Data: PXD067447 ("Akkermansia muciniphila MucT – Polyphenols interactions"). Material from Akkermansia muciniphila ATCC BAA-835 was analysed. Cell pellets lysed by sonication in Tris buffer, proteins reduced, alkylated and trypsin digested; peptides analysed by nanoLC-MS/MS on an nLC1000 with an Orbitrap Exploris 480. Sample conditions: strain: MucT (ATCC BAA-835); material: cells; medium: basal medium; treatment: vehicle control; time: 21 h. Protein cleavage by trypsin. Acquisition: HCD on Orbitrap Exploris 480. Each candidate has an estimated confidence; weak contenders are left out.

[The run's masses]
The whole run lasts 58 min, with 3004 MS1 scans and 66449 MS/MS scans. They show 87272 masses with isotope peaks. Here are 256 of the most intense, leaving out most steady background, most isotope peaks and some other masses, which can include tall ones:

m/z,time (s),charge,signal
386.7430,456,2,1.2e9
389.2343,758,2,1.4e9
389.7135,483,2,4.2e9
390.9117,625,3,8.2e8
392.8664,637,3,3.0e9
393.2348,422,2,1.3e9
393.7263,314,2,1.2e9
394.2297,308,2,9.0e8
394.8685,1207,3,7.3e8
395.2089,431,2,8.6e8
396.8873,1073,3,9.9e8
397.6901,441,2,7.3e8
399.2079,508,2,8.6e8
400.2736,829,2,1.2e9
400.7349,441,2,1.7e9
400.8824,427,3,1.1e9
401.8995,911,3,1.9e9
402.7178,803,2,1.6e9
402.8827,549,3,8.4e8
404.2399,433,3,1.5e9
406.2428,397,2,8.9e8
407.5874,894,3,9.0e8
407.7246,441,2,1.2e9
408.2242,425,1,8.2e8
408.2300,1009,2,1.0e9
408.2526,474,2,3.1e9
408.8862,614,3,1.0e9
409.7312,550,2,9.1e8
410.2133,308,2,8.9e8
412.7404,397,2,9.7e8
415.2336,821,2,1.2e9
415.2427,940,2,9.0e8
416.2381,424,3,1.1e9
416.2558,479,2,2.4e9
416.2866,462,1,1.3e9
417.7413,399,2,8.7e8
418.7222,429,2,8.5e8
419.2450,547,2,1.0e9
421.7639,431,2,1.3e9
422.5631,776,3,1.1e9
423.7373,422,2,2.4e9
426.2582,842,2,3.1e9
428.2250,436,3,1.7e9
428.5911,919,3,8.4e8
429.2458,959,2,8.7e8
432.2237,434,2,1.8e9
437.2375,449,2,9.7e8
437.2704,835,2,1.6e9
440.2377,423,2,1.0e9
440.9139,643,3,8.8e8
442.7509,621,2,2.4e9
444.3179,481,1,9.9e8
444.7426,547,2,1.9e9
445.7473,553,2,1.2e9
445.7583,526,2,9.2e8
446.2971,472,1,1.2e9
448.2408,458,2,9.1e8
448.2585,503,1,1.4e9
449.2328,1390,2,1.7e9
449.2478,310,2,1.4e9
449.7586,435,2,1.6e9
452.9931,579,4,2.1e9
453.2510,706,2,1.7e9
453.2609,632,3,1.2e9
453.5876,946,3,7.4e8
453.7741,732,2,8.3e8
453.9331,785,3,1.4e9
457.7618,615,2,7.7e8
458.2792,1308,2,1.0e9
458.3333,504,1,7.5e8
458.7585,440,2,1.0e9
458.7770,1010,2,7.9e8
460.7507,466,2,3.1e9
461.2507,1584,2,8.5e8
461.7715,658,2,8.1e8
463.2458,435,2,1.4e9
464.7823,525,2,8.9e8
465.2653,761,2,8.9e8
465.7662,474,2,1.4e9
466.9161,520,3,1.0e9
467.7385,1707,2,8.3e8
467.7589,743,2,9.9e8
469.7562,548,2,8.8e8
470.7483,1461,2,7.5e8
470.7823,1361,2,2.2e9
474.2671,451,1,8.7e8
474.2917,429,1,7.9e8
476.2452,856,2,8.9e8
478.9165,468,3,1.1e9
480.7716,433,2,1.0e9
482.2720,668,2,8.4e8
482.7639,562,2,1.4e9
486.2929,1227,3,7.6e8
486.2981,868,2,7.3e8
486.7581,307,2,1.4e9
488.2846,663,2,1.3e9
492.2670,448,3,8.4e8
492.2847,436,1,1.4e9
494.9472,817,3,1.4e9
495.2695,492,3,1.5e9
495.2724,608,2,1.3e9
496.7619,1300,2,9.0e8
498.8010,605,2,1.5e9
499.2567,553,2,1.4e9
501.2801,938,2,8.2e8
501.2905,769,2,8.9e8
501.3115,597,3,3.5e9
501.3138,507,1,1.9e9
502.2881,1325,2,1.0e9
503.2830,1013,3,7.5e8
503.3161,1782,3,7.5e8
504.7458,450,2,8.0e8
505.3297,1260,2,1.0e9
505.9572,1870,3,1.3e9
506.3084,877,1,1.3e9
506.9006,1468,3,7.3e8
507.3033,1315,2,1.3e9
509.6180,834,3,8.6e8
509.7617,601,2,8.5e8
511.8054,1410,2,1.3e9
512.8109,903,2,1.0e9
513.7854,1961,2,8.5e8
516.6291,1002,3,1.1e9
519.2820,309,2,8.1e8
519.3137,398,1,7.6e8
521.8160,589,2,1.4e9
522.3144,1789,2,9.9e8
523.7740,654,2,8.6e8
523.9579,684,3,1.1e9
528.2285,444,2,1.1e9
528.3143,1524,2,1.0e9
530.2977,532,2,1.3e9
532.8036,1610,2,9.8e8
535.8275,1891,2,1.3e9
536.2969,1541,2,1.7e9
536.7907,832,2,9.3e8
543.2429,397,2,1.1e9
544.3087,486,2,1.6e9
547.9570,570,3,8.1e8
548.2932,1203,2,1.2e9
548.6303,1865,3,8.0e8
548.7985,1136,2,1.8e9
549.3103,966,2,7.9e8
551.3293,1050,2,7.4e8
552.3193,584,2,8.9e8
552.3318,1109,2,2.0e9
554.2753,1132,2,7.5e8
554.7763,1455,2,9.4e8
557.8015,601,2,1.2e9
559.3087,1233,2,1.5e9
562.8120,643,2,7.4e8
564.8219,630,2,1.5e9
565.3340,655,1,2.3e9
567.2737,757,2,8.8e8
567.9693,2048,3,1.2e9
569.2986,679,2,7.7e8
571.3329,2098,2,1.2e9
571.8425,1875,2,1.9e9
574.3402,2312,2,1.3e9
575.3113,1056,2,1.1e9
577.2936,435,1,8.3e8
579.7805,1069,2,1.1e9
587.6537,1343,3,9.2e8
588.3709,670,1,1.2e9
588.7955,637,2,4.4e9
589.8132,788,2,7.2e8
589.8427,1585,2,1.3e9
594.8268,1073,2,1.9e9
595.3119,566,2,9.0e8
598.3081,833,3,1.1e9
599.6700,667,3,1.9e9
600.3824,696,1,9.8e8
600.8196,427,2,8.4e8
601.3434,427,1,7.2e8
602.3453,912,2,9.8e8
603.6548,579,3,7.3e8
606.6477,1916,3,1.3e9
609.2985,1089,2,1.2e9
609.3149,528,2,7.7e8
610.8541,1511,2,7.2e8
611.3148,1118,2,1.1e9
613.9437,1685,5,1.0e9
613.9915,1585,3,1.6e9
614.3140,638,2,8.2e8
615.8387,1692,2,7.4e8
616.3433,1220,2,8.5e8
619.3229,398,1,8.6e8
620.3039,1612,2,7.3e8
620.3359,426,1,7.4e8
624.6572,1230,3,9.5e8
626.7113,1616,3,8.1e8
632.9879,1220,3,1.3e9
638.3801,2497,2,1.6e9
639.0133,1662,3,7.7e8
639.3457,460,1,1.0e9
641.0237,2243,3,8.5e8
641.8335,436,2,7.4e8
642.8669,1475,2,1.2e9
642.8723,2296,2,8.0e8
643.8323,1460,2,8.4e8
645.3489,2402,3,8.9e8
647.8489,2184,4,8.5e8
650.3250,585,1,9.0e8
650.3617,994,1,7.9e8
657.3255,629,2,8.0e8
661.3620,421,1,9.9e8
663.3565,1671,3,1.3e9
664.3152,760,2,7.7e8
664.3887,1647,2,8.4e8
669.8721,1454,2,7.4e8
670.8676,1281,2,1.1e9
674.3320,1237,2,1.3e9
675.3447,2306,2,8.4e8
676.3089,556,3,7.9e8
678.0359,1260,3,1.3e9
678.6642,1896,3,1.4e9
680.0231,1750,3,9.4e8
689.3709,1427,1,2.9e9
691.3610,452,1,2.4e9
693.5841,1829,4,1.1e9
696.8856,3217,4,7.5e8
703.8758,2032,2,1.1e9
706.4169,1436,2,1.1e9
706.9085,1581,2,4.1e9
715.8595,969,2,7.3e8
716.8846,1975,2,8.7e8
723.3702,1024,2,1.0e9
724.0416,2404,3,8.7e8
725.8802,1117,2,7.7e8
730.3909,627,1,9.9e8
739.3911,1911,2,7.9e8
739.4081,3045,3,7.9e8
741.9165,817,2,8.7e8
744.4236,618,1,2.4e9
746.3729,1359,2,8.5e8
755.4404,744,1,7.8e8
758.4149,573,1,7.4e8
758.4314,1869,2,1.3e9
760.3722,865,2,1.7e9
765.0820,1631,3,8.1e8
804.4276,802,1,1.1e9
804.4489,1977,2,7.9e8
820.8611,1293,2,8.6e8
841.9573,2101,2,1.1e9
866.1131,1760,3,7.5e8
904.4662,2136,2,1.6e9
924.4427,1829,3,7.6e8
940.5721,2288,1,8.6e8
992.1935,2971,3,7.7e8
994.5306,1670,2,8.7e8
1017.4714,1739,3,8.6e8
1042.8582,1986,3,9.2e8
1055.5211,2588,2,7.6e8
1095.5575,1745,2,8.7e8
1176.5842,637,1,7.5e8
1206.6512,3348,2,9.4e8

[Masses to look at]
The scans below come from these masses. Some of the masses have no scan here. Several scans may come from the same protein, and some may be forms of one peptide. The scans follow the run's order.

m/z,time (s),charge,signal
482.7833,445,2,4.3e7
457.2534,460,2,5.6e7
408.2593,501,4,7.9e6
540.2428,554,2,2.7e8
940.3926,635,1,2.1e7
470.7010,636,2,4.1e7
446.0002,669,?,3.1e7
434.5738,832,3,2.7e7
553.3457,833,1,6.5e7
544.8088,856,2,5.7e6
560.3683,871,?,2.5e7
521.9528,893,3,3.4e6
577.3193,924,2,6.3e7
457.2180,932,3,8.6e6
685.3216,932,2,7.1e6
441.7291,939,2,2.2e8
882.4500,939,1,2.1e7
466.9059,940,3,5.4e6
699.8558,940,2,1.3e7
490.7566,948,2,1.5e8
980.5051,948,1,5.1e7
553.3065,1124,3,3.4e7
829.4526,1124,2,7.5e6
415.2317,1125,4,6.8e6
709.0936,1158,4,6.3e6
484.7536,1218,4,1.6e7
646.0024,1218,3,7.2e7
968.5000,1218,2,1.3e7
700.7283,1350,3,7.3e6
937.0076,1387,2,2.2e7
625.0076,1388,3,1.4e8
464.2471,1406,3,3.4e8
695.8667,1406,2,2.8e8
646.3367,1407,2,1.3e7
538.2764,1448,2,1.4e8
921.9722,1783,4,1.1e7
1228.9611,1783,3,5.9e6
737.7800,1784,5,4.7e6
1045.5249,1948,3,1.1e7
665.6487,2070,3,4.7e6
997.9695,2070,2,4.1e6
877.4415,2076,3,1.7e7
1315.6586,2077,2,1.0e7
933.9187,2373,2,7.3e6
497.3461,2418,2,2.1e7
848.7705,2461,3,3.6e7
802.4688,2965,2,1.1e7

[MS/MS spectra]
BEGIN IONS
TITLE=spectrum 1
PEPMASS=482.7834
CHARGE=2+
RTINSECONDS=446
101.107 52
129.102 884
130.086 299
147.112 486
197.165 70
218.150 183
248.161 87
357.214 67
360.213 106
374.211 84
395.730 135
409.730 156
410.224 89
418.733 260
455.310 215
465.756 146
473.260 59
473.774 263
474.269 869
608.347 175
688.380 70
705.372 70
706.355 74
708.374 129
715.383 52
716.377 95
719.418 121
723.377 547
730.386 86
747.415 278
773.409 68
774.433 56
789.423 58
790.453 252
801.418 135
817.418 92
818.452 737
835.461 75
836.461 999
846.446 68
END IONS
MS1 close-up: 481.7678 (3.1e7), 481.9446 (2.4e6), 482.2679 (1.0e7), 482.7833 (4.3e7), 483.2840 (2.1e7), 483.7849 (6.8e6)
Peak assignments: 147.112 y1 +K | 218.150 y2 +A | 608.347 y5 +RYA | 723.377 y6 +D | 836.461 y7 +L | 418.733 y7(2+) | 357.214 b3 +KLD | 747.415 b6 +RYA | 374.211 b6(2+) | 818.452 b7 +A | 409.730 b7(2+) | 129.102 y1-H2O | 130.086 y1-NH3 | 705.372 y6-H2O | 706.355 y6-NH3 | 410.224 y7-NH3(2+) | 730.386 b6-NH3 | 801.418 b7-NH3 | 101.107 a1 | 719.418 a6 | 790.453 a7 | 473.774 precursor-H2O(2+) | 474.269 precursor-NH3(2+)
Leading candidate: KLDRYAAK, 99%

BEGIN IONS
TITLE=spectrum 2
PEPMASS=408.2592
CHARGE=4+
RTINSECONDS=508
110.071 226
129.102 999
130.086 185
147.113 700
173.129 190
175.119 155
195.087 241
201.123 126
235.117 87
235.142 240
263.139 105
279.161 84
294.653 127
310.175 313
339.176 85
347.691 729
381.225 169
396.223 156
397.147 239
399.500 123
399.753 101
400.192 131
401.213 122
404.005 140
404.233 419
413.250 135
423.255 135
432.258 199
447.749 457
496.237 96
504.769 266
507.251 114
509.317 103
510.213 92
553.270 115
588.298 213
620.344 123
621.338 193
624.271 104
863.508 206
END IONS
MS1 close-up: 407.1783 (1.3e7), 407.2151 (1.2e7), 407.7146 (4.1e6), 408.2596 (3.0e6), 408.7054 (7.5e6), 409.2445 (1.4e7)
Peak assignments: nothing assigned
Leading candidate: unassigned

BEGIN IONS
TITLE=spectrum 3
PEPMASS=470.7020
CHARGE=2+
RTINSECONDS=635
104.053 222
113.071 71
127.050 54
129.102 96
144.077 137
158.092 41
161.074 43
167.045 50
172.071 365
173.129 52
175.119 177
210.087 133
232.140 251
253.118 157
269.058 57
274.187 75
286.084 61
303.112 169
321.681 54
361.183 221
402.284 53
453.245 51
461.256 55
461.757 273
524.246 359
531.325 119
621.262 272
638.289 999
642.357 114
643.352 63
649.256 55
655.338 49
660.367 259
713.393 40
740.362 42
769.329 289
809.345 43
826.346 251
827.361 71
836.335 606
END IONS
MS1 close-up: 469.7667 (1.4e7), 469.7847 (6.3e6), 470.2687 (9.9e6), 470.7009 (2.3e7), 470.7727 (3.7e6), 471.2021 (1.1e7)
Peak assignments: 175.119 y1 +R | 232.140 y2 +G | 361.183 y3 +E | 524.246 y4 +Y | 638.289 y5 +N | 769.329 y6 +M | 826.346 y7 +G | 172.071 b2 +NG | 303.112 b3 +M | 158.092 y1-NH3 | 621.262 y5-NH3 | 286.084 b3-NH3 | 144.077 a2 | 104.053 imm. M
Leading candidate: NGMNYEGR, 99%

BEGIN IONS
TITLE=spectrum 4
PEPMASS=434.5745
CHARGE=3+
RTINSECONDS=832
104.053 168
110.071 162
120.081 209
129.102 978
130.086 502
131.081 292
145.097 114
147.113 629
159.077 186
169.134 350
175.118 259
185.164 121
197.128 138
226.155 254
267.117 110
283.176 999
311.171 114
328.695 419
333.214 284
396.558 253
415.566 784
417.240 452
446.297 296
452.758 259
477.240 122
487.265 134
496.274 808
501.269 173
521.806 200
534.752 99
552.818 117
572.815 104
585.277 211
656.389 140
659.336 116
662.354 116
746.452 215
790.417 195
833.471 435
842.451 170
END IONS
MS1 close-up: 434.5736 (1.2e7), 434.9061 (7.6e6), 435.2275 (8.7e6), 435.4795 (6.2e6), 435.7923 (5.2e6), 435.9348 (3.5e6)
Peak assignments: 147.113 y1 +K | 333.214 y3 +SV | 446.297 y4 +I | 833.471 y8 | 417.240 y8(2+) | 452.758 y9(2+) +A | 496.274 y10(2+) +S | 552.818 y11(2+) +L | 396.558 y12(3+) +T[Dehydrated] | 415.566 y13(3+) +G | 311.171 b4 | 129.102 y1-H2O | 130.086 y1-NH3 | 487.265 y10-H2O(2+) | 283.176 a4
Leading candidate: GGT[Dehydrated]LSASGDKISVK, 85%; or something unlisted, 15%

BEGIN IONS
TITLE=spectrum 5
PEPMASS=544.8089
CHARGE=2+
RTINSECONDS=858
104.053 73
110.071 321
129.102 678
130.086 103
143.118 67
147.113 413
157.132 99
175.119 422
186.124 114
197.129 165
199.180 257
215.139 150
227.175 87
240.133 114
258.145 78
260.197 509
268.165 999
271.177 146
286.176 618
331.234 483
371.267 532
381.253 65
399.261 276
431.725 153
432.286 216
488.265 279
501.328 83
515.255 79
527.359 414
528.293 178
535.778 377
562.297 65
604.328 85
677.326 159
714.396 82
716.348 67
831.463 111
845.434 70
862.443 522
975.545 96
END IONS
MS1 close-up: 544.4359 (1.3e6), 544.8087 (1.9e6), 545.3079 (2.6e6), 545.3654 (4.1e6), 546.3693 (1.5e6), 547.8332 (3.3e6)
Peak assignments: 147.113 y1 +K | 562.297 y5 | 677.326 y6 +D | 862.443 y8 +GK | 431.725 y8(2+) | 488.265 y9(2+) +L | 227.175 b2 +IL | 129.102 y1-H2O | 130.086 y1-NH3 | 199.180 a2
Leading candidate: ILGKDASWAK, 99%

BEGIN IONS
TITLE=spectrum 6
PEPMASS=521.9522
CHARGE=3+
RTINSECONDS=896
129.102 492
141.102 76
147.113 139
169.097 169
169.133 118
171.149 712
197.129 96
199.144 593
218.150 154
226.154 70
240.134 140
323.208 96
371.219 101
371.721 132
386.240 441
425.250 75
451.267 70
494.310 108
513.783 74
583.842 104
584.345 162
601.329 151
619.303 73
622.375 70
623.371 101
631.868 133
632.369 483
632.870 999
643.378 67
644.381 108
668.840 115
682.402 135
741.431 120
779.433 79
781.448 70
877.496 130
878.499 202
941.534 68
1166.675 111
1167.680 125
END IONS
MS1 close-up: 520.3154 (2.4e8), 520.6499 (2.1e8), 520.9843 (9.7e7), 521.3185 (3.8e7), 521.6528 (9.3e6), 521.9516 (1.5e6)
Peak assignments: 147.113 y1 +K | 218.150 y2 +A | 619.303 y11(2+) | 668.840 y12(2+) +V | 129.102 y1-H2O
Leading candidate: VKVNFGKTEEDVAK, 90%

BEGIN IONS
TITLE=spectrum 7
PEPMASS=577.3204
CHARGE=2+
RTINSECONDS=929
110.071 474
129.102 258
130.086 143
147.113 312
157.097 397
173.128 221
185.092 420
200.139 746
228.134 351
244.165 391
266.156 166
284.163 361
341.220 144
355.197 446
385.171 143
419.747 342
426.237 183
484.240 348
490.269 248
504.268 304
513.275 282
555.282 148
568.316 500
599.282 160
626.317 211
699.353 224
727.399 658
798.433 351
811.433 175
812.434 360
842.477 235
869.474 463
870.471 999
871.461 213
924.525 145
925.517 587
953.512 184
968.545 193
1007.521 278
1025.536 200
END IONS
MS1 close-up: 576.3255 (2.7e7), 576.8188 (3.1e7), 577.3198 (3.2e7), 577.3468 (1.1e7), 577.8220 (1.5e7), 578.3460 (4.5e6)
Peak assignments: 147.113 y1 +K | 244.165 y2 +P | 727.399 y7 | 798.433 y8 +A | 869.474 y9 +A | 968.545 y10 +V | 185.092 b2 +SP | 284.163 b3 +V | 355.197 b4 +A | 426.237 b5 +A | 129.102 y1-H2O | 130.086 y1-NH3 | 157.097 a2 | 385.171 int(APES) | 484.240 int(PESAV) | 870.471 y9+i
Leading candidate: SPVAAPESAVPK picked at isotope +1, 90%

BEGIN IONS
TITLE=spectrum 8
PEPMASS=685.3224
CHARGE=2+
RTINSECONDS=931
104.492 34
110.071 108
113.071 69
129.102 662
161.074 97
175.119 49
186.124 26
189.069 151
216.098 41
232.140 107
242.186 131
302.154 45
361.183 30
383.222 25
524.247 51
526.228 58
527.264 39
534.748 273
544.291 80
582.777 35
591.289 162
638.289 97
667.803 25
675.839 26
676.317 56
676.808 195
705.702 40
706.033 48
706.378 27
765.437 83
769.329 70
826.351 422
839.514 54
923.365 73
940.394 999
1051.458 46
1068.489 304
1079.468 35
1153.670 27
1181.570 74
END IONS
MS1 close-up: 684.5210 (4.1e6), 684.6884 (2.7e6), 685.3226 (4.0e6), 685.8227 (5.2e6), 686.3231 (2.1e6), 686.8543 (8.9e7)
Against scan 3, this peptide measures about 429.24 Da heavier. Shared peaks include scan 3's y1, y2, y3, y4, y5, y6 and y7.
Peak assignments: 175.119 y1 +R | 232.140 y2 +G | 361.183 y3 +E | 524.247 y4 +Y | 638.289 y5 +N | 769.329 y6 +M | 826.351 y7 +G | 940.394 y8 +N | 1068.489 y9 +K | 534.748 y9(2+) | 1181.570 y10 +L | 591.289 y10(2+) | 189.069 b2 +GM | 302.154 b3 +L | 544.291 b5 +KN | 923.365 y8-NH3 | 1051.458 y9-NH3 | 582.777 y10-NH3(2+) | 527.264 b5-NH3 | 161.074 a2 | 676.317 precursor-H2O(2+) | 676.808 precursor-NH3(2+) | 242.186 int(LK)
Leading candidate: GMLKNGMNYEGR, 99%

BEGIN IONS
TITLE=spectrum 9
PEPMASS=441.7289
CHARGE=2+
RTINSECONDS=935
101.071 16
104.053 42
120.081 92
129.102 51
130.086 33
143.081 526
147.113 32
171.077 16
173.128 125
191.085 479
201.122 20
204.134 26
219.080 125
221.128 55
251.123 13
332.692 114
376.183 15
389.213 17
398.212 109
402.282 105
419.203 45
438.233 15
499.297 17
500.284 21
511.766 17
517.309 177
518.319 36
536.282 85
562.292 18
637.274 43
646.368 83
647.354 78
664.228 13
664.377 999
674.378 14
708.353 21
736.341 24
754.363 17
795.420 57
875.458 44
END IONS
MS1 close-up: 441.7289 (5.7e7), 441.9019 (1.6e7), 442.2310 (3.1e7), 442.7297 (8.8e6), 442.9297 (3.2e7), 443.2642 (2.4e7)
Peak assignments: 147.113 y1 +K | 402.282 y3 +RV | 517.309 y4 +D | 664.377 y5 +F | 332.692 y5(2+) | 795.420 y6 +M | 398.212 y6(2+) | 219.080 b2 +SM | 637.274 b5 +FDR | 736.341 b6 +V | 129.102 y1-H2O | 130.086 y1-NH3 | 499.297 y4-H2O | 500.284 y4-NH3 | 646.368 y5-H2O | 647.354 y5-NH3 | 191.085 a2 | 708.353 a6 | 419.203 int(FDR) | 104.053 imm. M | 120.081 imm. F
Leading candidate: SMFDRVK, 99%

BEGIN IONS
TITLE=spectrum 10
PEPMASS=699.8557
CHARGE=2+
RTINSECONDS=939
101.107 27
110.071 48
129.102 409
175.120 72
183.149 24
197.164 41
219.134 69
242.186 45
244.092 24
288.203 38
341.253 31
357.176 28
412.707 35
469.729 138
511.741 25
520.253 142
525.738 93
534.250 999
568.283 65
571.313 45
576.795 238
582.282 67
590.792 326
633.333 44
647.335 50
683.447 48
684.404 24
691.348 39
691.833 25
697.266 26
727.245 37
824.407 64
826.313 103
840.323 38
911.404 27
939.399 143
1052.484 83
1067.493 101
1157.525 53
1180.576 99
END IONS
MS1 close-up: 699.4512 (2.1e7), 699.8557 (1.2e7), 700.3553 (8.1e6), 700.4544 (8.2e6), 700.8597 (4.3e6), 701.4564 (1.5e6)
Peak assignments: 219.134 y2 +IS | 1157.525 y10 | 242.186 b2 +KI | 341.253 b3 +V | 824.407 b7 | 412.707 b7(2+) | 469.729 b8(2+) +N | 1067.493 b9 +E | 534.250 b9(2+) | 1180.576 b10 +I | 590.792 b10(2+) | 647.335 b11(2+) +I | 525.738 b9-NH3(2+) | 582.282 b10-NH3(2+) | 101.107 a1 | 691.348 precursor-NH3(2+) | 244.092 int(NE) | 357.176 int(NEI) | 110.071 imm. H
Leading candidate: KIVCNEHNEIIS, 99%

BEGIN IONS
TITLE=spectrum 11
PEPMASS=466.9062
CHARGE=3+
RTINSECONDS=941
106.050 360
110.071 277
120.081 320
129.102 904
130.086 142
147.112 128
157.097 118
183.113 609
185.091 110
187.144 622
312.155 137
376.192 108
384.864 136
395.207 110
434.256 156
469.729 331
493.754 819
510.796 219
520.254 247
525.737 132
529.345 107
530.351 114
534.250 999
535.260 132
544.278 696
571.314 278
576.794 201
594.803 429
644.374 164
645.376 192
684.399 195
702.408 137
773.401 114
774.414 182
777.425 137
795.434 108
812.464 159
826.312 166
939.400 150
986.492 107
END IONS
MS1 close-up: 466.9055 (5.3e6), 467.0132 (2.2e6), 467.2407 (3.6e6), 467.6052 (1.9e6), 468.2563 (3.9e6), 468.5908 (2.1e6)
Peak assignments: 106.050 y1 +S | 469.729 b8(2+) | 534.250 b9(2+) +E | 525.737 b9-NH3(2+) | 110.071 imm. H
Leading candidate: KIVCNEHNEIIS, 90%

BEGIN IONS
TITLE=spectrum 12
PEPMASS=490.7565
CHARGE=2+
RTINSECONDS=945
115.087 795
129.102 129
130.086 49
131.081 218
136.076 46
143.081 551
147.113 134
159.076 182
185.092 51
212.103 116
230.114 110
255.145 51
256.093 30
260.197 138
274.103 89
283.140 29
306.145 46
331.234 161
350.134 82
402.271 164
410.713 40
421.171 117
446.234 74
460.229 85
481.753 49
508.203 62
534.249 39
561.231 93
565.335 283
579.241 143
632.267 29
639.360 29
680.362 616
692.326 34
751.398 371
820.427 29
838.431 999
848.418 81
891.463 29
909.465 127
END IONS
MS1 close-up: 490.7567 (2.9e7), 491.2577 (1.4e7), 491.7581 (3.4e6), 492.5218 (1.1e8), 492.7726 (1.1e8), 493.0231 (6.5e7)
Peak assignments: 147.113 y1 +K | 260.197 y2 +L | 331.234 y3 +A | 402.271 y4 +A | 565.335 y5 +Y | 680.362 y6 +D | 751.398 y7 +A | 838.431 y8 +S | 909.465 y9 +A | 143.081 b2 +AA | 230.114 b3 +S | 579.241 b6 +ADY | 129.102 y1-H2O | 130.086 y1-NH3 | 820.427 y8-H2O | 410.713 y8-H2O(2+) | 891.463 y9-H2O | 446.234 y9-H2O(2+) | 212.103 b3-H2O | 283.140 b4-H2O | 561.231 b6-H2O | 632.267 b7-H2O | 115.087 a2 | 481.753 precursor-H2O(2+) | 131.081 int(AS-CO) | 159.076 int(AS) | 256.093 int(SAD-H2O) | 274.103 int(SAD) | 306.145 int(YAA) | 350.134 int(ADY) | 421.171 int(ADYA) | 136.076 imm. Y
Leading candidate: AASADYAALK, 99%

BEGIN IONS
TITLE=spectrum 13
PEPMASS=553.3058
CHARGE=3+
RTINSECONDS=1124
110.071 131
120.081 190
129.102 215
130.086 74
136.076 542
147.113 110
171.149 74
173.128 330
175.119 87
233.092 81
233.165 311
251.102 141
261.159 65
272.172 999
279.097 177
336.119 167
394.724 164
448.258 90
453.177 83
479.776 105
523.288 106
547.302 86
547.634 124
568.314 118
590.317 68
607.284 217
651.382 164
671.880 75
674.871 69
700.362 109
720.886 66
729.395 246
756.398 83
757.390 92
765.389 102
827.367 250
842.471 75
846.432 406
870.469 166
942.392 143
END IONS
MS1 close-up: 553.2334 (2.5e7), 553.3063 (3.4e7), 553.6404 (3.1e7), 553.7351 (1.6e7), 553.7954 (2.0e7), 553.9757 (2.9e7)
Peak assignments: 147.113 y1 +K | 523.288 y4 +VNY | 651.382 y5 +K | 394.724 y6(2+) +H | 479.776 y8(2+) +GI | 671.880 y11(2+) +LRD | 448.258 y11(3+) | 729.395 y12(2+) +D | 700.362 b6 | 757.390 b7 +G | 870.469 b8 +I | 568.314 b10(2+) +HK | 674.871 b12(2+) +VN | 756.398 b13(2+) +Y | 129.102 y1-H2O | 130.086 y1-NH3 | 720.886 y12-NH3(2+) | 173.128 a2 | 842.471 a8 | 547.302 precursor-H2O(3+) | 547.634 precursor-NH3(3+) | 110.071 imm. H | 136.076 imm. Y
Leading candidate: SLDLRDGIHKVNYK, 99%

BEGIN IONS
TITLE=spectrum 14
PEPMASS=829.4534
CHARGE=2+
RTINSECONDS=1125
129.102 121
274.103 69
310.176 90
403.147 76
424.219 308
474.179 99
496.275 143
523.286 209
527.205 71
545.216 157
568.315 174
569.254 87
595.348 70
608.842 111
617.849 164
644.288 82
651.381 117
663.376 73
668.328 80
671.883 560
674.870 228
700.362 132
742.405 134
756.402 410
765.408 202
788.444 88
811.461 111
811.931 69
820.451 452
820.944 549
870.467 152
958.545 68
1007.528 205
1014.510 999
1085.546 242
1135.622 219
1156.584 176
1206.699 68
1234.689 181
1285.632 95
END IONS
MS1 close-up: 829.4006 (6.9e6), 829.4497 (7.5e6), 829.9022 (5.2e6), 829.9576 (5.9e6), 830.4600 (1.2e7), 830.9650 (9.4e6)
The same neutral mass as scan 13, in a different charge state and at about the same time. Shared peaks include scan 13's b6, b8, b10(2+), b12(2+), b13(2+), y4, y5 and y11(2+).
Peak assignments: 310.176 y2 +YK | 424.219 y3 +N | 523.286 y4 +V | 651.381 y5 +K | 788.444 y6 +H | 958.545 y8 +GI | 671.883 y11(2+) +LRD | 700.362 b6 | 870.467 b8 +GI | 1007.528 b9 +H | 1135.622 b10 +K | 568.315 b10(2+) | 1234.689 b11 +V | 617.849 b11(2+) | 674.870 b12(2+) +N | 756.402 b13(2+) +Y | 129.102 y1-H2O | 663.376 y11-NH3(2+) | 608.842 b11-H2O(2+) | 1206.699 a11 | 820.451 precursor-H2O(2+) | 820.944 precursor-NH3(2+)
Leading candidate: SLDLRDGIHKVNYK, 99%
Probable co-eluting peptide: VSGEEAAPAAEEAVAEK (2+), giving 644.288 b7 | 1014.510 y10 | 1085.546 y11 | 1156.584 y12 | 1285.632 y13

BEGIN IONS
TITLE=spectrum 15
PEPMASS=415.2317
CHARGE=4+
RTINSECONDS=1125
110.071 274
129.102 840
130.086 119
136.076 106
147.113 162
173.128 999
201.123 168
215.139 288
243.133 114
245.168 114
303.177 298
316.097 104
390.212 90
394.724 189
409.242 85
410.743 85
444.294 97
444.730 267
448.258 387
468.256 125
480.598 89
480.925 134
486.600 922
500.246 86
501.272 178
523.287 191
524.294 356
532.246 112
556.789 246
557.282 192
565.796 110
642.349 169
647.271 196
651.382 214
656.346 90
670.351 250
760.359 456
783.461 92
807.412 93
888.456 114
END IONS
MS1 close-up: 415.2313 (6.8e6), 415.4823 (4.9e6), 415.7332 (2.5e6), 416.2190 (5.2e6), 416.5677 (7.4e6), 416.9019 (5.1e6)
Same neutral mass as scan 13, at another charge and at about the same time. Shared peaks include scan 13's y1, y4, y5, y6(2+) and y11(3+).
Peak assignments: 147.113 y1 +K | 523.287 y4 +VNY | 651.382 y5 +K | 394.724 y6(2+) +H | 448.258 y11(3+) | 486.600 y12(3+) +D | 524.294 y13(3+) +L | 201.123 b2 +SL | 129.102 y1-H2O | 130.086 y1-NH3 | 173.128 a2 | 500.246 int(DLRD) | 110.071 imm. H | 136.076 imm. Y
Leading candidate: SLDLRDGIHKVNYK, 99%
Probable co-eluting peptide: LEIKLDNDQR (3+), giving 243.133 b2 | 303.177 y2 | 532.246 y4 | 647.271 y5 | 760.359 y6 | 888.456 y7

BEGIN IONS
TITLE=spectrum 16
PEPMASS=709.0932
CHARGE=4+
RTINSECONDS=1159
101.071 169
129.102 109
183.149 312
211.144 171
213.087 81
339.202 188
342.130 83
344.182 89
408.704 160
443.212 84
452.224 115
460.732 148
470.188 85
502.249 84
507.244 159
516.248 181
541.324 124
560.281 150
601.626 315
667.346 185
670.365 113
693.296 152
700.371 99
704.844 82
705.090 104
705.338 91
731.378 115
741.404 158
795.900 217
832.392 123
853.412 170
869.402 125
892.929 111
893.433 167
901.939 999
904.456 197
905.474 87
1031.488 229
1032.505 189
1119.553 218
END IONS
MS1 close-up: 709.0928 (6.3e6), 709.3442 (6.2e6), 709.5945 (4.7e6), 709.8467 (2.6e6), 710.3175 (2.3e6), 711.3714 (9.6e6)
Peak assignments: nothing assigned
Leading candidate: unknown

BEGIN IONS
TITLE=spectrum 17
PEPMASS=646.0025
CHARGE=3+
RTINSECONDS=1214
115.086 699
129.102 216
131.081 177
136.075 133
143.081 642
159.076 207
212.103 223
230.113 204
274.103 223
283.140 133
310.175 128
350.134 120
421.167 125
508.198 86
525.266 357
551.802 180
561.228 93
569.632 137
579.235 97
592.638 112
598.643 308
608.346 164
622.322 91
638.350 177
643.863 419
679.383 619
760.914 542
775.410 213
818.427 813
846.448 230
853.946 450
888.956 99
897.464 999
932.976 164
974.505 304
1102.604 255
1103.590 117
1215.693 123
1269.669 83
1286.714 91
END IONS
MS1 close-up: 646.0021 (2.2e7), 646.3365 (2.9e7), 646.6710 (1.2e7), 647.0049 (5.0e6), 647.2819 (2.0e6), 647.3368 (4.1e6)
Compared with scan 12, this peptide measures about 955.49 Da heavier. Recurring here: that scan's b2, b3 and b6. Moved by the same mass: that scan's y1 to 1102.604 (y9 here), y2 to 1215.693 (y10 here), y3 to 1286.714 (y11 here).
Peak assignments: 310.175 y2 +YK | 525.266 y4 +SQ | 638.350 y5 +I | 775.410 y6 +H | 846.448 y7 +A | 974.505 y8 +Q | 1102.604 y9 +K | 551.802 y9(2+) | 1215.693 y10 +L | 608.346 y10(2+) | 1286.714 y11 +A | 643.863 y11(2+) | 679.383 y12(2+) +A | 760.914 y13(2+) +Y | 818.427 y14(2+) +D | 853.946 y15(2+) +A | 569.632 y15(3+) | 897.464 y16(2+) +S | 598.643 y16(3+) | 932.976 y17(2+) +A | 622.322 y17(3+) | 143.081 b2 +AA | 230.113 b3 +S | 579.235 b6 +ADY | 129.102 y1-H2O | 888.956 y16-NH3(2+) | 212.103 b3-H2O | 283.140 b4-H2O | 561.228 b6-H2O | 115.086 a2 | 131.081 int(AS-CO) | 159.076 int(AS) | 274.103 int(SAD) | 350.134 int(ADY) | 136.075 imm. Y
Leading candidate: AASADYAALKQAHISQYK, 99%

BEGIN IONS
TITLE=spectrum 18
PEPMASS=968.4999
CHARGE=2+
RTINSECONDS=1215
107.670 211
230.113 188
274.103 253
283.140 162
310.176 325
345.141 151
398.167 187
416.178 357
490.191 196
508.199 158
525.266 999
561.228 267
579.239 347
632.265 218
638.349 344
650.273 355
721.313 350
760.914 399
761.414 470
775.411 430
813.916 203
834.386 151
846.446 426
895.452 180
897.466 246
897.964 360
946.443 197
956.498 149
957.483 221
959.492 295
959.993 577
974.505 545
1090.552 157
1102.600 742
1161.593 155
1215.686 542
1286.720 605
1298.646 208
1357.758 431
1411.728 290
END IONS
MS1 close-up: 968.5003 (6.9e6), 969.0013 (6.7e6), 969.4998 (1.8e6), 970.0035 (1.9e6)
The same neutral mass as scan 17, at another charge and at about the same time. Recurring here: that scan's y6, y7, y8, y9, y10, y11, y13(2+) and y16(2+).
Peak assignments: 310.176 y2 +YK | 525.266 y4 +SQ | 638.349 y5 +I | 775.411 y6 +H | 846.446 y7 +A | 974.505 y8 +Q | 1102.600 y9 +K | 1215.686 y10 +L | 1286.720 y11 +A | 1357.758 y12 +A | 760.914 y13(2+) +Y | 897.466 y16(2+) +SAD | 230.113 b3 +AAS | 416.178 b5 +AD | 579.239 b6 +Y | 650.273 b7 +A | 721.313 b8 +A | 1090.552 b11 +LKQ | 1161.593 b12 +A | 1298.646 b13 +H | 1411.728 b14 +I | 813.916 b16(2+) +SQ | 895.452 b17(2+) +Y | 956.498 y8-H2O | 957.483 y8-NH3 | 283.140 b4-H2O | 398.167 b5-H2O | 561.228 b6-H2O | 632.265 b7-H2O | 959.492 precursor-H2O(2+) | 959.993 precursor-NH3(2+) | 274.103 int(SAD) | 345.141 int(ASAD) | 761.414 y13(2+)+i | 897.964 y16(2+)+i
Leading candidate: AASADYAALKQAHISQYK, 99%

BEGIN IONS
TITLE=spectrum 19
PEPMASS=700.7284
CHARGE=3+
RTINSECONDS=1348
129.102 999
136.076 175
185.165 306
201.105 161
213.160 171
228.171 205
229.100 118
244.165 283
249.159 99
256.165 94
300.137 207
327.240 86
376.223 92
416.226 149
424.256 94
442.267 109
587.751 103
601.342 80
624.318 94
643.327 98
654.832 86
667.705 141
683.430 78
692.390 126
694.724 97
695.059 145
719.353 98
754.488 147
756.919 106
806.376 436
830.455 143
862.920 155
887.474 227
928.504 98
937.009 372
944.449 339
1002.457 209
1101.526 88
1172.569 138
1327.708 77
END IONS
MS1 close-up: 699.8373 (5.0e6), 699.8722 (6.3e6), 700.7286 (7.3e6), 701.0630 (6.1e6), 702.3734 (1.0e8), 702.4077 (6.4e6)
Compared with scan 6, this peptide measures about 536.33 Da heavier. Shifted by that mass, divided by the ion's charge: scan 6's y2 to 754.488 (y7 here), y11(2+) to 887.474 (y16(2+) here), y12(2+) to 937.009 (y17(2+) here).
Peak assignments: 244.165 y2 +PK | 442.267 y4 +PT | 754.488 y7 +AKL | 1327.708 y12 | 756.919 y14(2+) +GK | 830.455 y15(2+) +F | 887.474 y16(2+) +N | 937.009 y17(2+) +V | 667.705 y18(3+) +K | 228.171 b2 +VK | 327.240 b3 +V | 624.318 b11(2+) | 129.102 y1-H2O | 928.504 y17-NH3(2+) | 424.256 b4-NH3 | 694.724 precursor-H2O(3+) | 695.059 precursor-NH3(3+)
Leading candidate: VKVNFGKTEEDVAKLPTPK, 99%

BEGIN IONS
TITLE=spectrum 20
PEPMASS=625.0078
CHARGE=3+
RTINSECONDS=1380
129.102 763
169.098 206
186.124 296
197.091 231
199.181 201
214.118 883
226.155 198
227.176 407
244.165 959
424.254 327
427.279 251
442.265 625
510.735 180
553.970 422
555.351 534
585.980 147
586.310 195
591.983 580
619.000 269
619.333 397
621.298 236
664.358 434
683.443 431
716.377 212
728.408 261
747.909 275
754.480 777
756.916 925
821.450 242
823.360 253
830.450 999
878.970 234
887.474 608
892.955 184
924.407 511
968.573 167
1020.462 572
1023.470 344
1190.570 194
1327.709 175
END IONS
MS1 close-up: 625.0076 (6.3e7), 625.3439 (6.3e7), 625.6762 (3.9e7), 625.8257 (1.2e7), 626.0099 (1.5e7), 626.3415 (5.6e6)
Against scan 19, this peptide measures about 227.16 Da lighter. Shared peaks include scan 19's y2, y4, y7, y12, y14(2+), y15(2+) and y16(2+). Moved by the same mass, divided by the ion's charge: scan 19's b11(2+) to 510.735 (b9(2+) here), y18(3+) to 591.983 (y16(3+) here).
Peak assignments: 244.165 y2 +PK | 442.265 y4 +PT | 555.351 y5 +L | 683.443 y6 +K | 754.480 y7 +A | 427.279 y8(2+) +V | 968.573 y9 +D | 1327.709 y12 +TEE | 664.358 y12(2+) | 728.408 y13(2+) +K | 756.916 y14(2+) +G | 830.450 y15(2+) +F | 553.970 y15(3+) | 887.474 y16(2+) +N | 591.983 y16(3+) | 214.118 b2 +VN | 1020.462 b9 | 510.735 b9(2+) | 1190.570 b11 +VA | 716.377 b13(2+) +KL | 129.102 y1-H2O | 226.155 y2-H2O | 424.254 y4-H2O | 747.909 y14-H2O(2+) | 821.450 y15-H2O(2+) | 197.091 b2-NH3 | 186.124 a2 | 619.000 precursor-H2O(3+) | 619.333 precursor-NH3(3+)
Leading candidate: VNFGKTEEDVAKLPTPK, 99%

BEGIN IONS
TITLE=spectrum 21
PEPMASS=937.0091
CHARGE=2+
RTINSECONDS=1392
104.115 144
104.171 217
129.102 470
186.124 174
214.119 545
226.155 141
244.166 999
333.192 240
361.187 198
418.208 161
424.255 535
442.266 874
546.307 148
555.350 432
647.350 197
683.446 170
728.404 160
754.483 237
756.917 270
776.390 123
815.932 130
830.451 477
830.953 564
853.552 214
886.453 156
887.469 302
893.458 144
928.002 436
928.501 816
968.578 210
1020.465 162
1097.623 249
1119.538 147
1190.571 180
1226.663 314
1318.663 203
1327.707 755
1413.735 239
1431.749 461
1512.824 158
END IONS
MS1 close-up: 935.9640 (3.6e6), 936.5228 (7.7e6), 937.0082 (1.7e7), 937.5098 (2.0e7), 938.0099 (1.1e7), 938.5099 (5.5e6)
Same neutral mass as scan 20, in a different charge state and at about the same time. The peaks in common include that scan's y6, y7, y9, y12, y13(2+), y14(2+), y15(2+) and y16(2+).
Peak assignments: 244.166 y2 +PK | 442.266 y4 +PT | 555.350 y5 +L | 683.446 y6 +K | 754.483 y7 +A | 853.552 y8 +V | 968.578 y9 +D | 1097.623 y10 +E | 1226.663 y11 +E | 1327.707 y12 +T | 728.404 y13(2+) +K | 1512.824 y14 +G | 756.917 y14(2+) | 830.451 y15(2+) +F | 887.469 y16(2+) +N | 214.119 b2 +VN | 361.187 b3 +F | 418.208 b4 +G | 546.307 b5 +K | 647.350 b6 +T | 776.390 b7 +E | 1020.465 b9 +ED | 1119.538 b10 +V | 1190.571 b11 +A | 1318.663 b12 +K | 1431.749 b13 +L | 129.102 y1-H2O | 226.155 y2-H2O | 424.255 y4-H2O | 1413.735 b13-H2O | 186.124 a2 | 333.192 a3 | 928.002 precursor-H2O(2+) | 928.501 precursor-NH3(2+) | 830.953 y15(2+)+i
Leading candidate: VNFGKTEEDVAKLPTPK, 99%

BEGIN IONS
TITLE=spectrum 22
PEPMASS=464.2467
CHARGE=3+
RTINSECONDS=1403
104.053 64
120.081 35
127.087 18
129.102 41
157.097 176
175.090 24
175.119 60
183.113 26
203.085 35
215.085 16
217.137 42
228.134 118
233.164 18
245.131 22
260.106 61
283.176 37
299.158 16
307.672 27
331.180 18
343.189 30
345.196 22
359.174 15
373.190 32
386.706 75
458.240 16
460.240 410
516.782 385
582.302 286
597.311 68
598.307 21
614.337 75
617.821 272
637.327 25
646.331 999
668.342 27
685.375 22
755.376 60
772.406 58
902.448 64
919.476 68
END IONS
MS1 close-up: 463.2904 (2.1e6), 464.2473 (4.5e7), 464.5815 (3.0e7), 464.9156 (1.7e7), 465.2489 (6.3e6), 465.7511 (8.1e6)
Peak assignments: 175.119 y1 +R | 614.337 y5 | 307.672 y5(2+) | 685.375 y6 +A | 343.189 y6(2+) | 772.406 y7 +S | 386.706 y7(2+) | 919.476 y8 +F | 460.240 y8(2+) | 516.782 y9(2+) +I | 582.302 y10(2+) +M | 617.821 y11(2+) +A | 646.331 y12(2+) +G | 157.097 b2 +VG | 228.134 b3 +A | 359.174 b4 +M | 597.311 y5-NH3 | 299.158 y5-NH3(2+) | 668.342 y6-NH3 | 755.376 y7-NH3 | 902.448 y8-NH3 | 637.327 y12-H2O(2+) | 129.102 a2 | 331.180 a4 | 458.240 precursor-H2O(3+) | 175.090 int(AM-CO) | 203.085 int(AM) | 217.137 int(MI-CO) | 245.131 int(MI) | 260.106 int(GAM) | 373.190 int(GAMI) | 104.053 imm. M | 120.081 imm. F
Leading candidate: VGAMIFSAPGRER, 99%

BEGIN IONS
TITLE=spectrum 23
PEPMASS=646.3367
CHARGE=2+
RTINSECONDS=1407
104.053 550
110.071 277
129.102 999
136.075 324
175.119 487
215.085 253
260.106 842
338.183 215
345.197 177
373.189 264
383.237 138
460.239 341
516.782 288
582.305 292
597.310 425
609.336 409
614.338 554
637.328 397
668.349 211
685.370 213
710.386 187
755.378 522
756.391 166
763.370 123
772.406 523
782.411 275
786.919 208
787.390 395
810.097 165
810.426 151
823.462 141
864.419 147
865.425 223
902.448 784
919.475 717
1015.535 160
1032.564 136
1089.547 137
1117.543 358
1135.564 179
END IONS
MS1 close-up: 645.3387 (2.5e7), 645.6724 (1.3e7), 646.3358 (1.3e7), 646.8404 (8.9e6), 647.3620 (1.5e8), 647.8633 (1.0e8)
Compared with scan 22, the neutral mass is about 99.06 Da lighter. Shared peaks include that scan's y1, y5, y6, y7, y8, y8(2+), y9(2+) and y10(2+).
Peak assignments: 175.119 y1 +R | 614.338 y5 | 685.370 y6 +A | 772.406 y7 +S | 919.475 y8 +F | 460.239 y8(2+) | 1032.564 y9 +I | 516.782 y9(2+) | 582.305 y10(2+) +M | 260.106 b3 +GAM | 373.189 b4 +I | 1117.543 b11 | 597.310 y5-NH3 | 668.349 y6-NH3 | 755.378 y7-NH3 | 902.448 y8-NH3 | 1015.535 y9-NH3 | 345.197 a4 | 1089.547 a11 | 637.328 precursor-H2O(2+) | 104.053 imm. M
Leading candidate: GAMIFSAPGRER, 99%

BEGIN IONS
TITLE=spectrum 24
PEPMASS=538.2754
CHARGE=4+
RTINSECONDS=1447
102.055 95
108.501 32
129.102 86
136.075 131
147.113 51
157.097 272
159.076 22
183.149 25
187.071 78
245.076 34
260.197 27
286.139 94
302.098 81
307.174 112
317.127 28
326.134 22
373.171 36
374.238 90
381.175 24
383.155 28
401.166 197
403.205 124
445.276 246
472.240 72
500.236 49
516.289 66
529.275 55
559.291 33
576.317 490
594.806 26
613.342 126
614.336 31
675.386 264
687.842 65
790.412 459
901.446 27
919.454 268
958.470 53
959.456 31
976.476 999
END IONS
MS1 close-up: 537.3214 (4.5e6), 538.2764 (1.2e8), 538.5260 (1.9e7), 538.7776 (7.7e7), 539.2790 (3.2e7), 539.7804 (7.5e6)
Peak assignments: 403.205 y4 | 516.289 y5 +I | 613.342 y6 +P | 307.174 y6(2+) | 559.291 b9(2+) | 594.806 b10(2+) +A | 687.842 b12(2+) +EG | 102.055 imm. E | 136.075 imm. Y
Leading candidate: YRKPASVWEAEGYPIGNGR, 90%
Probable co-eluting peptide: VGEDVMANLK (2+), giving 147.113 y1 | 157.097 b2 | 260.197 y2 | 286.139 b3 | 374.238 y3 | 401.166 b4 | 445.276 y4 | 500.236 b5 | 576.317 y5 | 675.386 y6 | 790.412 y7 | 919.454 y8 | 976.476 y9

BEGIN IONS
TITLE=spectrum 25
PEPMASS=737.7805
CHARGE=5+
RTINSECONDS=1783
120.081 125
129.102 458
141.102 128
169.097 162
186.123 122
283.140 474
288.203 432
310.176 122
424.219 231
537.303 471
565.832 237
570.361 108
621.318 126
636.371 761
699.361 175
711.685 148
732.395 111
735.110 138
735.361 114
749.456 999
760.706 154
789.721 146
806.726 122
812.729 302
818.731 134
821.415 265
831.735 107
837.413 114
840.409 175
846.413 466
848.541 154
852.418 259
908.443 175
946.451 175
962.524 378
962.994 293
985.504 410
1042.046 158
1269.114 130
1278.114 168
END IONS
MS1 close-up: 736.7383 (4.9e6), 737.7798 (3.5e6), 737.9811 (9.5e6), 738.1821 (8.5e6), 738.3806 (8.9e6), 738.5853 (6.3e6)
Peak assignments: 310.176 y2 +YK | 424.219 y3 +N | 537.303 y4 +L | 636.371 y5 +V | 749.456 y6 +L | 565.832 y10(2+) | 621.318 b11(2+) | 699.361 b13(2+) +GV | 711.685 b19(3+) | 760.706 b20(3+) +F | 789.721 b21(3+) +S | 818.731 b22(3+) +S | 1278.114 b23(2+) +T | 852.418 b23(3+) | 908.443 b25(3+) +PA | 946.451 b26(3+) +N | 129.102 y1-H2O | 1269.114 b23-H2O(2+) | 141.102 int(PA-CO) | 169.097 int(PA) | 283.140 int(PAN) | 120.081 imm. F
Leading candidate: DGIHKVNYKADGVTYDREAFSSTPANVLVLNYK, 90%

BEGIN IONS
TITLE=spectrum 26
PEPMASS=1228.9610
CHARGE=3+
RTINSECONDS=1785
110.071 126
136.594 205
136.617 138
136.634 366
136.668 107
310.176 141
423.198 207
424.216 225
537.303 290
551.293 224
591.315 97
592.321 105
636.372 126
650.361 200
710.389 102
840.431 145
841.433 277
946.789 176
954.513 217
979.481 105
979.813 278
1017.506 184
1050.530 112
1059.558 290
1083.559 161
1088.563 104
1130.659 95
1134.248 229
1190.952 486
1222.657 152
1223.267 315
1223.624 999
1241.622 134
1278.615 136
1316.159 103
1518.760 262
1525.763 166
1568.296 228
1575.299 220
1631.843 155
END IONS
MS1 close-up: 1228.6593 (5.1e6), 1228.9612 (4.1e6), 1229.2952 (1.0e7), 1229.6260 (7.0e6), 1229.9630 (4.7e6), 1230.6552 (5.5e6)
The same neutral mass as scan 25, at another charge and at about the same time. Recurring here: scan 25's y2, y3, y4 and y5.
Peak assignments: 310.176 y2 +YK | 424.216 y3 +N | 537.303 y4 +L | 636.372 y5 +V | 1130.659 y10 | 1631.843 y29(2+) | 423.198 b4 | 551.293 b5 +K | 650.361 b6 +V | 1241.622 b11 | 1223.624 b11-H2O | 110.071 imm. H
Leading candidate: DGIHKVNYKADGVTYDREAFSSTPANVLVLNYK, 90%

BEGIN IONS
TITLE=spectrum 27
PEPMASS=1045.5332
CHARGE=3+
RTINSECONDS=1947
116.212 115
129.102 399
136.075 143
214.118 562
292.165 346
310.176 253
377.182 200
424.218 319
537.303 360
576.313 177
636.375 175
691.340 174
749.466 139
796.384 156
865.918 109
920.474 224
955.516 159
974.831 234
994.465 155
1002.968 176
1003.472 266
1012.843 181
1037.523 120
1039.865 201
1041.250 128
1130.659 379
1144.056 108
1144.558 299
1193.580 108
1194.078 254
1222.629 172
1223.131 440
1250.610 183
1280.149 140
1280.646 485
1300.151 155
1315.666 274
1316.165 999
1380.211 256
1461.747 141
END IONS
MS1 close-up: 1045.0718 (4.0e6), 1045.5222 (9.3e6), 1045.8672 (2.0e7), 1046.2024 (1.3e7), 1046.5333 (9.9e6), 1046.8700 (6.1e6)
Relative to scan 26, the neutral mass is about 550.28 Da lighter. Shared peaks include scan 26's y2, y3, y4, y5 and y10. Shifted by that mass: that scan's b11 to 691.340 (b6 here).
Peak assignments: 310.176 y2 +YK | 424.218 y3 +N | 537.303 y4 +L | 636.375 y5 +V | 749.466 y6 +L | 1130.659 y10 | 1222.629 y22(2+) | 1280.149 y23(2+) +D | 1315.666 y24(2+) +A | 214.118 b2 +VN | 377.182 b3 +Y | 576.313 b5 +KA | 691.340 b6 +D | 1002.968 b18(2+) | 1144.056 b21(2+) +PAN | 1193.580 b22(2+) +V | 129.102 y1-H2O | 292.165 y2-H2O | 994.465 b18-NH3(2+) | 1039.865 precursor-NH3(3+) | 136.075 imm. Y | 1003.472 b18(2+)+i | 1194.078 b22(2+)+i | 1223.131 y22(2+)+i
Leading candidate: VNYKADGVTYDREAFSSTPANVLVLNYK, 90%

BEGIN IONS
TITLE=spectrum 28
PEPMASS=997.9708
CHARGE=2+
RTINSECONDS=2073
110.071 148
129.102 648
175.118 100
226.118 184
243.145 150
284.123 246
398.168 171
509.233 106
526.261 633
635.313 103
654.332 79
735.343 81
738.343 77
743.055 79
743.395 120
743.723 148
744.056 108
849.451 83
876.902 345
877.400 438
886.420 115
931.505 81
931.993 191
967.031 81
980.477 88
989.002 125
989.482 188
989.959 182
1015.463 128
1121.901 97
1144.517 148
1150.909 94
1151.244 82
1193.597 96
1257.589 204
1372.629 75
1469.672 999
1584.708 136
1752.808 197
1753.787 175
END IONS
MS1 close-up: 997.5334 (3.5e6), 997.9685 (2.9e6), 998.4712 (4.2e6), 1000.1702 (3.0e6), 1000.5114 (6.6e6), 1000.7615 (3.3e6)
Peak assignments: 175.118 y1 +R | 654.332 y5 | 886.420 y7 +TM | 1015.463 y8 +E | 1144.517 y9 +E | 1257.589 y10 +L | 1372.629 y11 +D | 1469.672 y12 +P | 735.343 y12(2+) | 1584.708 y13 +D | 1752.808 y15 +PA | 876.902 y15(2+) | 243.145 b2 +KN | 526.261 b5 +PAD | 738.343 b7 +PD | 980.477 b9 +LE | 226.118 b2-NH3 | 509.233 b5-NH3 | 284.123 int(PAD) | 398.168 int(NPAD) | 877.400 y15(2+)+i
Leading candidate: KNPADPDLEETMFQFGR, 99%

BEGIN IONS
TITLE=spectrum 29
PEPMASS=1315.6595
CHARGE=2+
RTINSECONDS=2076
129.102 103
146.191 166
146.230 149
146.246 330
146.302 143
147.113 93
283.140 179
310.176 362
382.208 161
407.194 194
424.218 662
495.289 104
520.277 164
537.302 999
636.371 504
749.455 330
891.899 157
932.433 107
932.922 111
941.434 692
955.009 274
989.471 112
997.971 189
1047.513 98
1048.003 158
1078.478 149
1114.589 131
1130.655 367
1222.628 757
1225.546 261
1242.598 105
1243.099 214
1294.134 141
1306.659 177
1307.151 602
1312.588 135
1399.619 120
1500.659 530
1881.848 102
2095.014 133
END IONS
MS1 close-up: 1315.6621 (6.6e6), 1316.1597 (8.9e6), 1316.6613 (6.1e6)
Compared with scan 27, the neutral mass is about 504.27 Da lighter. Shared peaks include that scan's y2, y3, y4, y5, y6, y10 and y22(2+). Shifted by that mass, divided by the ion's charge: that scan's b21(2+) to 891.899 (b17(2+) here), b22(2+) to 941.434 (b18(2+) here).
Peak assignments: 147.113 y1 +K | 310.176 y2 +Y | 424.218 y3 +N | 537.302 y4 +L | 636.371 y5 +V | 749.455 y6 +L | 1130.655 y10 | 955.009 y17(2+) | 1222.628 y22(2+) | 1078.478 b10 | 1225.546 b11 +F | 1312.588 b12 +S | 1399.619 b13 +S | 1500.659 b14 +T | 891.899 b17(2+) +PAN | 1881.848 b18 +V | 941.434 b18(2+) | 997.971 b19(2+) +L | 1047.513 b20(2+) +V | 1242.598 b23(2+) +LNY | 129.102 y1-H2O | 407.194 y3-NH3 | 520.277 y4-NH3 | 932.433 b18-H2O(2+) | 932.922 b18-NH3(2+) | 1306.659 precursor-H2O(2+) | 1307.151 precursor-NH3(2+) | 283.140 int(PAN) | 382.208 int(PANV) | 495.289 int(PANVL) | 1243.099 b23(2+)+i
Leading candidate: ADGVTYDREAFSSTPANVLVLNYK, 99%

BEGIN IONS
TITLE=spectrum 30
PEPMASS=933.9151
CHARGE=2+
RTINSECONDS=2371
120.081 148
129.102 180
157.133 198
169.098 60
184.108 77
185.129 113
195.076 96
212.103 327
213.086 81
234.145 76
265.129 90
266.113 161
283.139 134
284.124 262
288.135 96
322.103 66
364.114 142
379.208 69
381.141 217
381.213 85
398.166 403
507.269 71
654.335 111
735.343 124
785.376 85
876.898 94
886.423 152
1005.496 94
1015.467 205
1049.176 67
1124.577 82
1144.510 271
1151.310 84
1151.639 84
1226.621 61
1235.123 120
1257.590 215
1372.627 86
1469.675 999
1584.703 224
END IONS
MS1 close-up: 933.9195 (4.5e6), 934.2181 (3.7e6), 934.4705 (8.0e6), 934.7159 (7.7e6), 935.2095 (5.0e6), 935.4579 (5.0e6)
Compared with scan 28, this peptide measures about 128.11 Da lighter. Shared peaks include scan 28's y8, y9, y10, y11, y12, y12(2+), y13 and y15(2+).
Peak assignments: 379.208 y3 +FGR | 507.269 y4 +Q | 654.335 y5 +F | 785.376 y6 +M | 886.423 y7 +T | 1015.467 y8 +E | 1144.510 y9 +E | 1257.590 y10 +L | 1372.627 y11 +D | 1469.675 y12 +P | 735.343 y12(2+) | 1584.703 y13 +D | 876.898 y15(2+) +PA | 212.103 b2 +NP | 283.139 b3 +A | 398.166 b4 +D | 195.076 b2-NH3 | 265.129 b3-H2O | 266.113 b3-NH3 | 381.141 b4-NH3 | 184.108 a2 | 169.098 int(PA) | 213.086 int(DP) | 284.124 int(PAD) | 120.081 imm. F
Leading candidate: NPADPDLEETMFQFGR, 90%

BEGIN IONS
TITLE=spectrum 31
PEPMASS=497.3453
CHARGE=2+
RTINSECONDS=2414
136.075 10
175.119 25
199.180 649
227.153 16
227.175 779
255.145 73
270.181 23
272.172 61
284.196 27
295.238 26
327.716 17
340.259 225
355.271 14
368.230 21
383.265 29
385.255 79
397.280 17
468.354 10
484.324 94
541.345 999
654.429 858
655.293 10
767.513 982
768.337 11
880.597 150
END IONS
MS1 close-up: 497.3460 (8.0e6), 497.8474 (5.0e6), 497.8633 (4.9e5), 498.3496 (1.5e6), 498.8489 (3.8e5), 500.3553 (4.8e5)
Peak assignments: 175.119 y1 +R | 272.172 y2 +P | 385.255 y3 +L | 484.324 y4 +V | 541.345 y5 +G | 654.429 y6 +L | 327.716 y6(2+) | 767.513 y7 +L | 880.597 y8 +L | 227.175 b2 +IL | 340.259 b3 +L | 255.145 y2-NH3 | 368.230 y3-NH3 | 199.180 a2 | 270.181 int(LGV) | 284.196 int(LLG) | 383.265 int(LLGV) | 397.280 int(LLLG)
Leading candidate: ILLLGVLPR, 99%

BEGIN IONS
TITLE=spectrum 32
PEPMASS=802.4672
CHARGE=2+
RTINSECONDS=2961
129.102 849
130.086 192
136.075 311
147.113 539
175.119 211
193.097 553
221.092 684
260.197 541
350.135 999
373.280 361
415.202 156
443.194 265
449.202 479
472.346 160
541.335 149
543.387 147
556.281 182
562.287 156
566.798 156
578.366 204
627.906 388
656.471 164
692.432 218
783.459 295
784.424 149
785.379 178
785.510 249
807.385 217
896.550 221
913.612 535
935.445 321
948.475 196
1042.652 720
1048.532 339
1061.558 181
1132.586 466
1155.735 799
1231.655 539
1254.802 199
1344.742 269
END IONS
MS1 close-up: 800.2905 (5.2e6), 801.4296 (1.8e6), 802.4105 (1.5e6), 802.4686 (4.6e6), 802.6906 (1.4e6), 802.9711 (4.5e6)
Peak assignments: 147.113 y1 +K | 260.197 y2 +L | 373.280 y3 +L | 472.346 y4 +V | 543.387 y5 +A | 656.471 y6 +L | 785.510 y7 +E | 913.612 y8 +K | 1042.652 y9 +E | 1155.735 y10 +L | 578.366 y10(2+) | 1254.802 y11 +V | 627.906 y11(2+) | 692.432 y12(2+) +E | 221.092 b2 +GY | 350.135 b3 +E | 449.202 b4 +V | 562.287 b5 +L | 948.475 b8 +EKE | 1061.558 b9 +L | 1132.586 b10 +A | 566.798 b10(2+) | 1231.655 b11 +V | 1344.742 b12 +L | 129.102 y1-H2O | 130.086 y1-NH3 | 193.097 a2 | 136.075 imm. Y
Leading candidate: GYEVLEKELAVLLK, 99%

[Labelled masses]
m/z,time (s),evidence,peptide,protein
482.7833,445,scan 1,KLDRYAAK,Glycosyl hydrolase (B2UR61)
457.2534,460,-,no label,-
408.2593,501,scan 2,no label,-
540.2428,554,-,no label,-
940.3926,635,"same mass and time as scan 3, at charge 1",NGMNYEGR,Glycosyl hydrolase (B2UR61)
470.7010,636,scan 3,NGMNYEGR,Glycosyl hydrolase (B2UR61)
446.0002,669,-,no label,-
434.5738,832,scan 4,GGT[Dehydrated]LSASGDKISVK,Glycosyl hydrolase (B2UR61)
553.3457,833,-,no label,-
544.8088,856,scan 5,ILGKDASWAK,a variant or close relative of Glycosyl hydrolase (B2UR61)
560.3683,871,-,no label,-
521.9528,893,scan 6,VKVNFGKTEEDVAK,Glycosyl hydrolase (B2UR61)
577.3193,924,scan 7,SPVAAPESAVPK picked at isotope +1,Uncharacterized protein (B2ULS6)
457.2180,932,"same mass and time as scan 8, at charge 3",GMLKNGMNYEGR,Glycosyl hydrolase (B2UR61)
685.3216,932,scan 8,GMLKNGMNYEGR,Glycosyl hydrolase (B2UR61)
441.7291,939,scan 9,SMFDRVK,Glycosyl hydrolase (B2UR61)
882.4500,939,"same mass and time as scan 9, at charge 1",SMFDRVK,Glycosyl hydrolase (B2UR61)
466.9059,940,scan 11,KIVCNEHNEIIS,panD
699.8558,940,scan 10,KIVCNEHNEIIS,panD
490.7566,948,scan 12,AASADYAALK,Glycosyl hydrolase (B2UR61)
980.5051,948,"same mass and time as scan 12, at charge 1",AASADYAALK,Glycosyl hydrolase (B2UR61)
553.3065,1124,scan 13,SLDLRDGIHKVNYK,Glycosyl hydrolase (B2UR61)
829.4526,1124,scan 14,SLDLRDGIHKVNYK,Glycosyl hydrolase (B2UR61)
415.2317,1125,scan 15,SLDLRDGIHKVNYK,Glycosyl hydrolase (B2UR61)
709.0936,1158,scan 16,no label,-
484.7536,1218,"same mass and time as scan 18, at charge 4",AASADYAALKQAHISQYK,Glycosyl hydrolase (B2UR61)
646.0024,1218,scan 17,AASADYAALKQAHISQYK,Glycosyl hydrolase (B2UR61)
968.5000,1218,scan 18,AASADYAALKQAHISQYK,Glycosyl hydrolase (B2UR61)
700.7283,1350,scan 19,VKVNFGKTEEDVAKLPTPK,Glycosyl hydrolase (B2UR61)
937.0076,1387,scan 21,VNFGKTEEDVAKLPTPK,Glycosyl hydrolase (B2UR61)
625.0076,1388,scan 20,VNFGKTEEDVAKLPTPK,Glycosyl hydrolase (B2UR61)
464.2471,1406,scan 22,VGAMIFSAPGRER,Glycosyl hydrolase (B2UR61)
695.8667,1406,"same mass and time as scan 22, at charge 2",VGAMIFSAPGRER,Glycosyl hydrolase (B2UR61)
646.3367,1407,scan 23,GAMIFSAPGRER,Glycosyl hydrolase (B2UR61)
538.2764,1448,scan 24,YRKPASVWEAEGYPIGNGR,Glycosyl hydrolase (B2UR61)
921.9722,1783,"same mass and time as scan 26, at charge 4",DGIHKVNYKADGVTYDREAFSSTPANVLVLNYK,Glycosyl hydrolase (B2UR61)
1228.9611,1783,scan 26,DGIHKVNYKADGVTYDREAFSSTPANVLVLNYK,Glycosyl hydrolase (B2UR61)
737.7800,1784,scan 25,DGIHKVNYKADGVTYDREAFSSTPANVLVLNYK,Glycosyl hydrolase (B2UR61)
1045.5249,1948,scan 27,VNYKADGVTYDREAFSSTPANVLVLNYK,Glycosyl hydrolase (B2UR61)
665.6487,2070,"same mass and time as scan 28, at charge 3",KNPADPDLEETMFQFGR,Glycosyl hydrolase (B2UR61)
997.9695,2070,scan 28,KNPADPDLEETMFQFGR,Glycosyl hydrolase (B2UR61)
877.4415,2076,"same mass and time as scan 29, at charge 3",ADGVTYDREAFSSTPANVLVLNYK,Glycosyl hydrolase (B2UR61)
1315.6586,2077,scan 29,ADGVTYDREAFSSTPANVLVLNYK,Glycosyl hydrolase (B2UR61)
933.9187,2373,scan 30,NPADPDLEETMFQFGR,Glycosyl hydrolase (B2UR61)
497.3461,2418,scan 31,ILLLGVLPR,Lipolytic protein G-D-S-L family (B2ULI0)
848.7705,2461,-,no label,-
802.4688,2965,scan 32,GYEVLEKELAVLLK,Lipolytic protein G-D-S-L family (B2ULI0)

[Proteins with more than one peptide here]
- Scans 1, 3, 4, 5, 6, 8, 9, 12, 13, 14, 15, 17, 18, 19, 20, 21, 22, 23, 24, 25, 26, 27, 28, 29 and 30: 20 peptides of Glycosyl hydrolase (Amuc_1120, B2UR61) or of its close relatives.
- Scans 31 and 32: 2 peptides of Lipolytic protein G-D-S-L family (Amuc_1546, B2ULI0). These scans cover residues 168-176 and 233-246 of its 262 residues.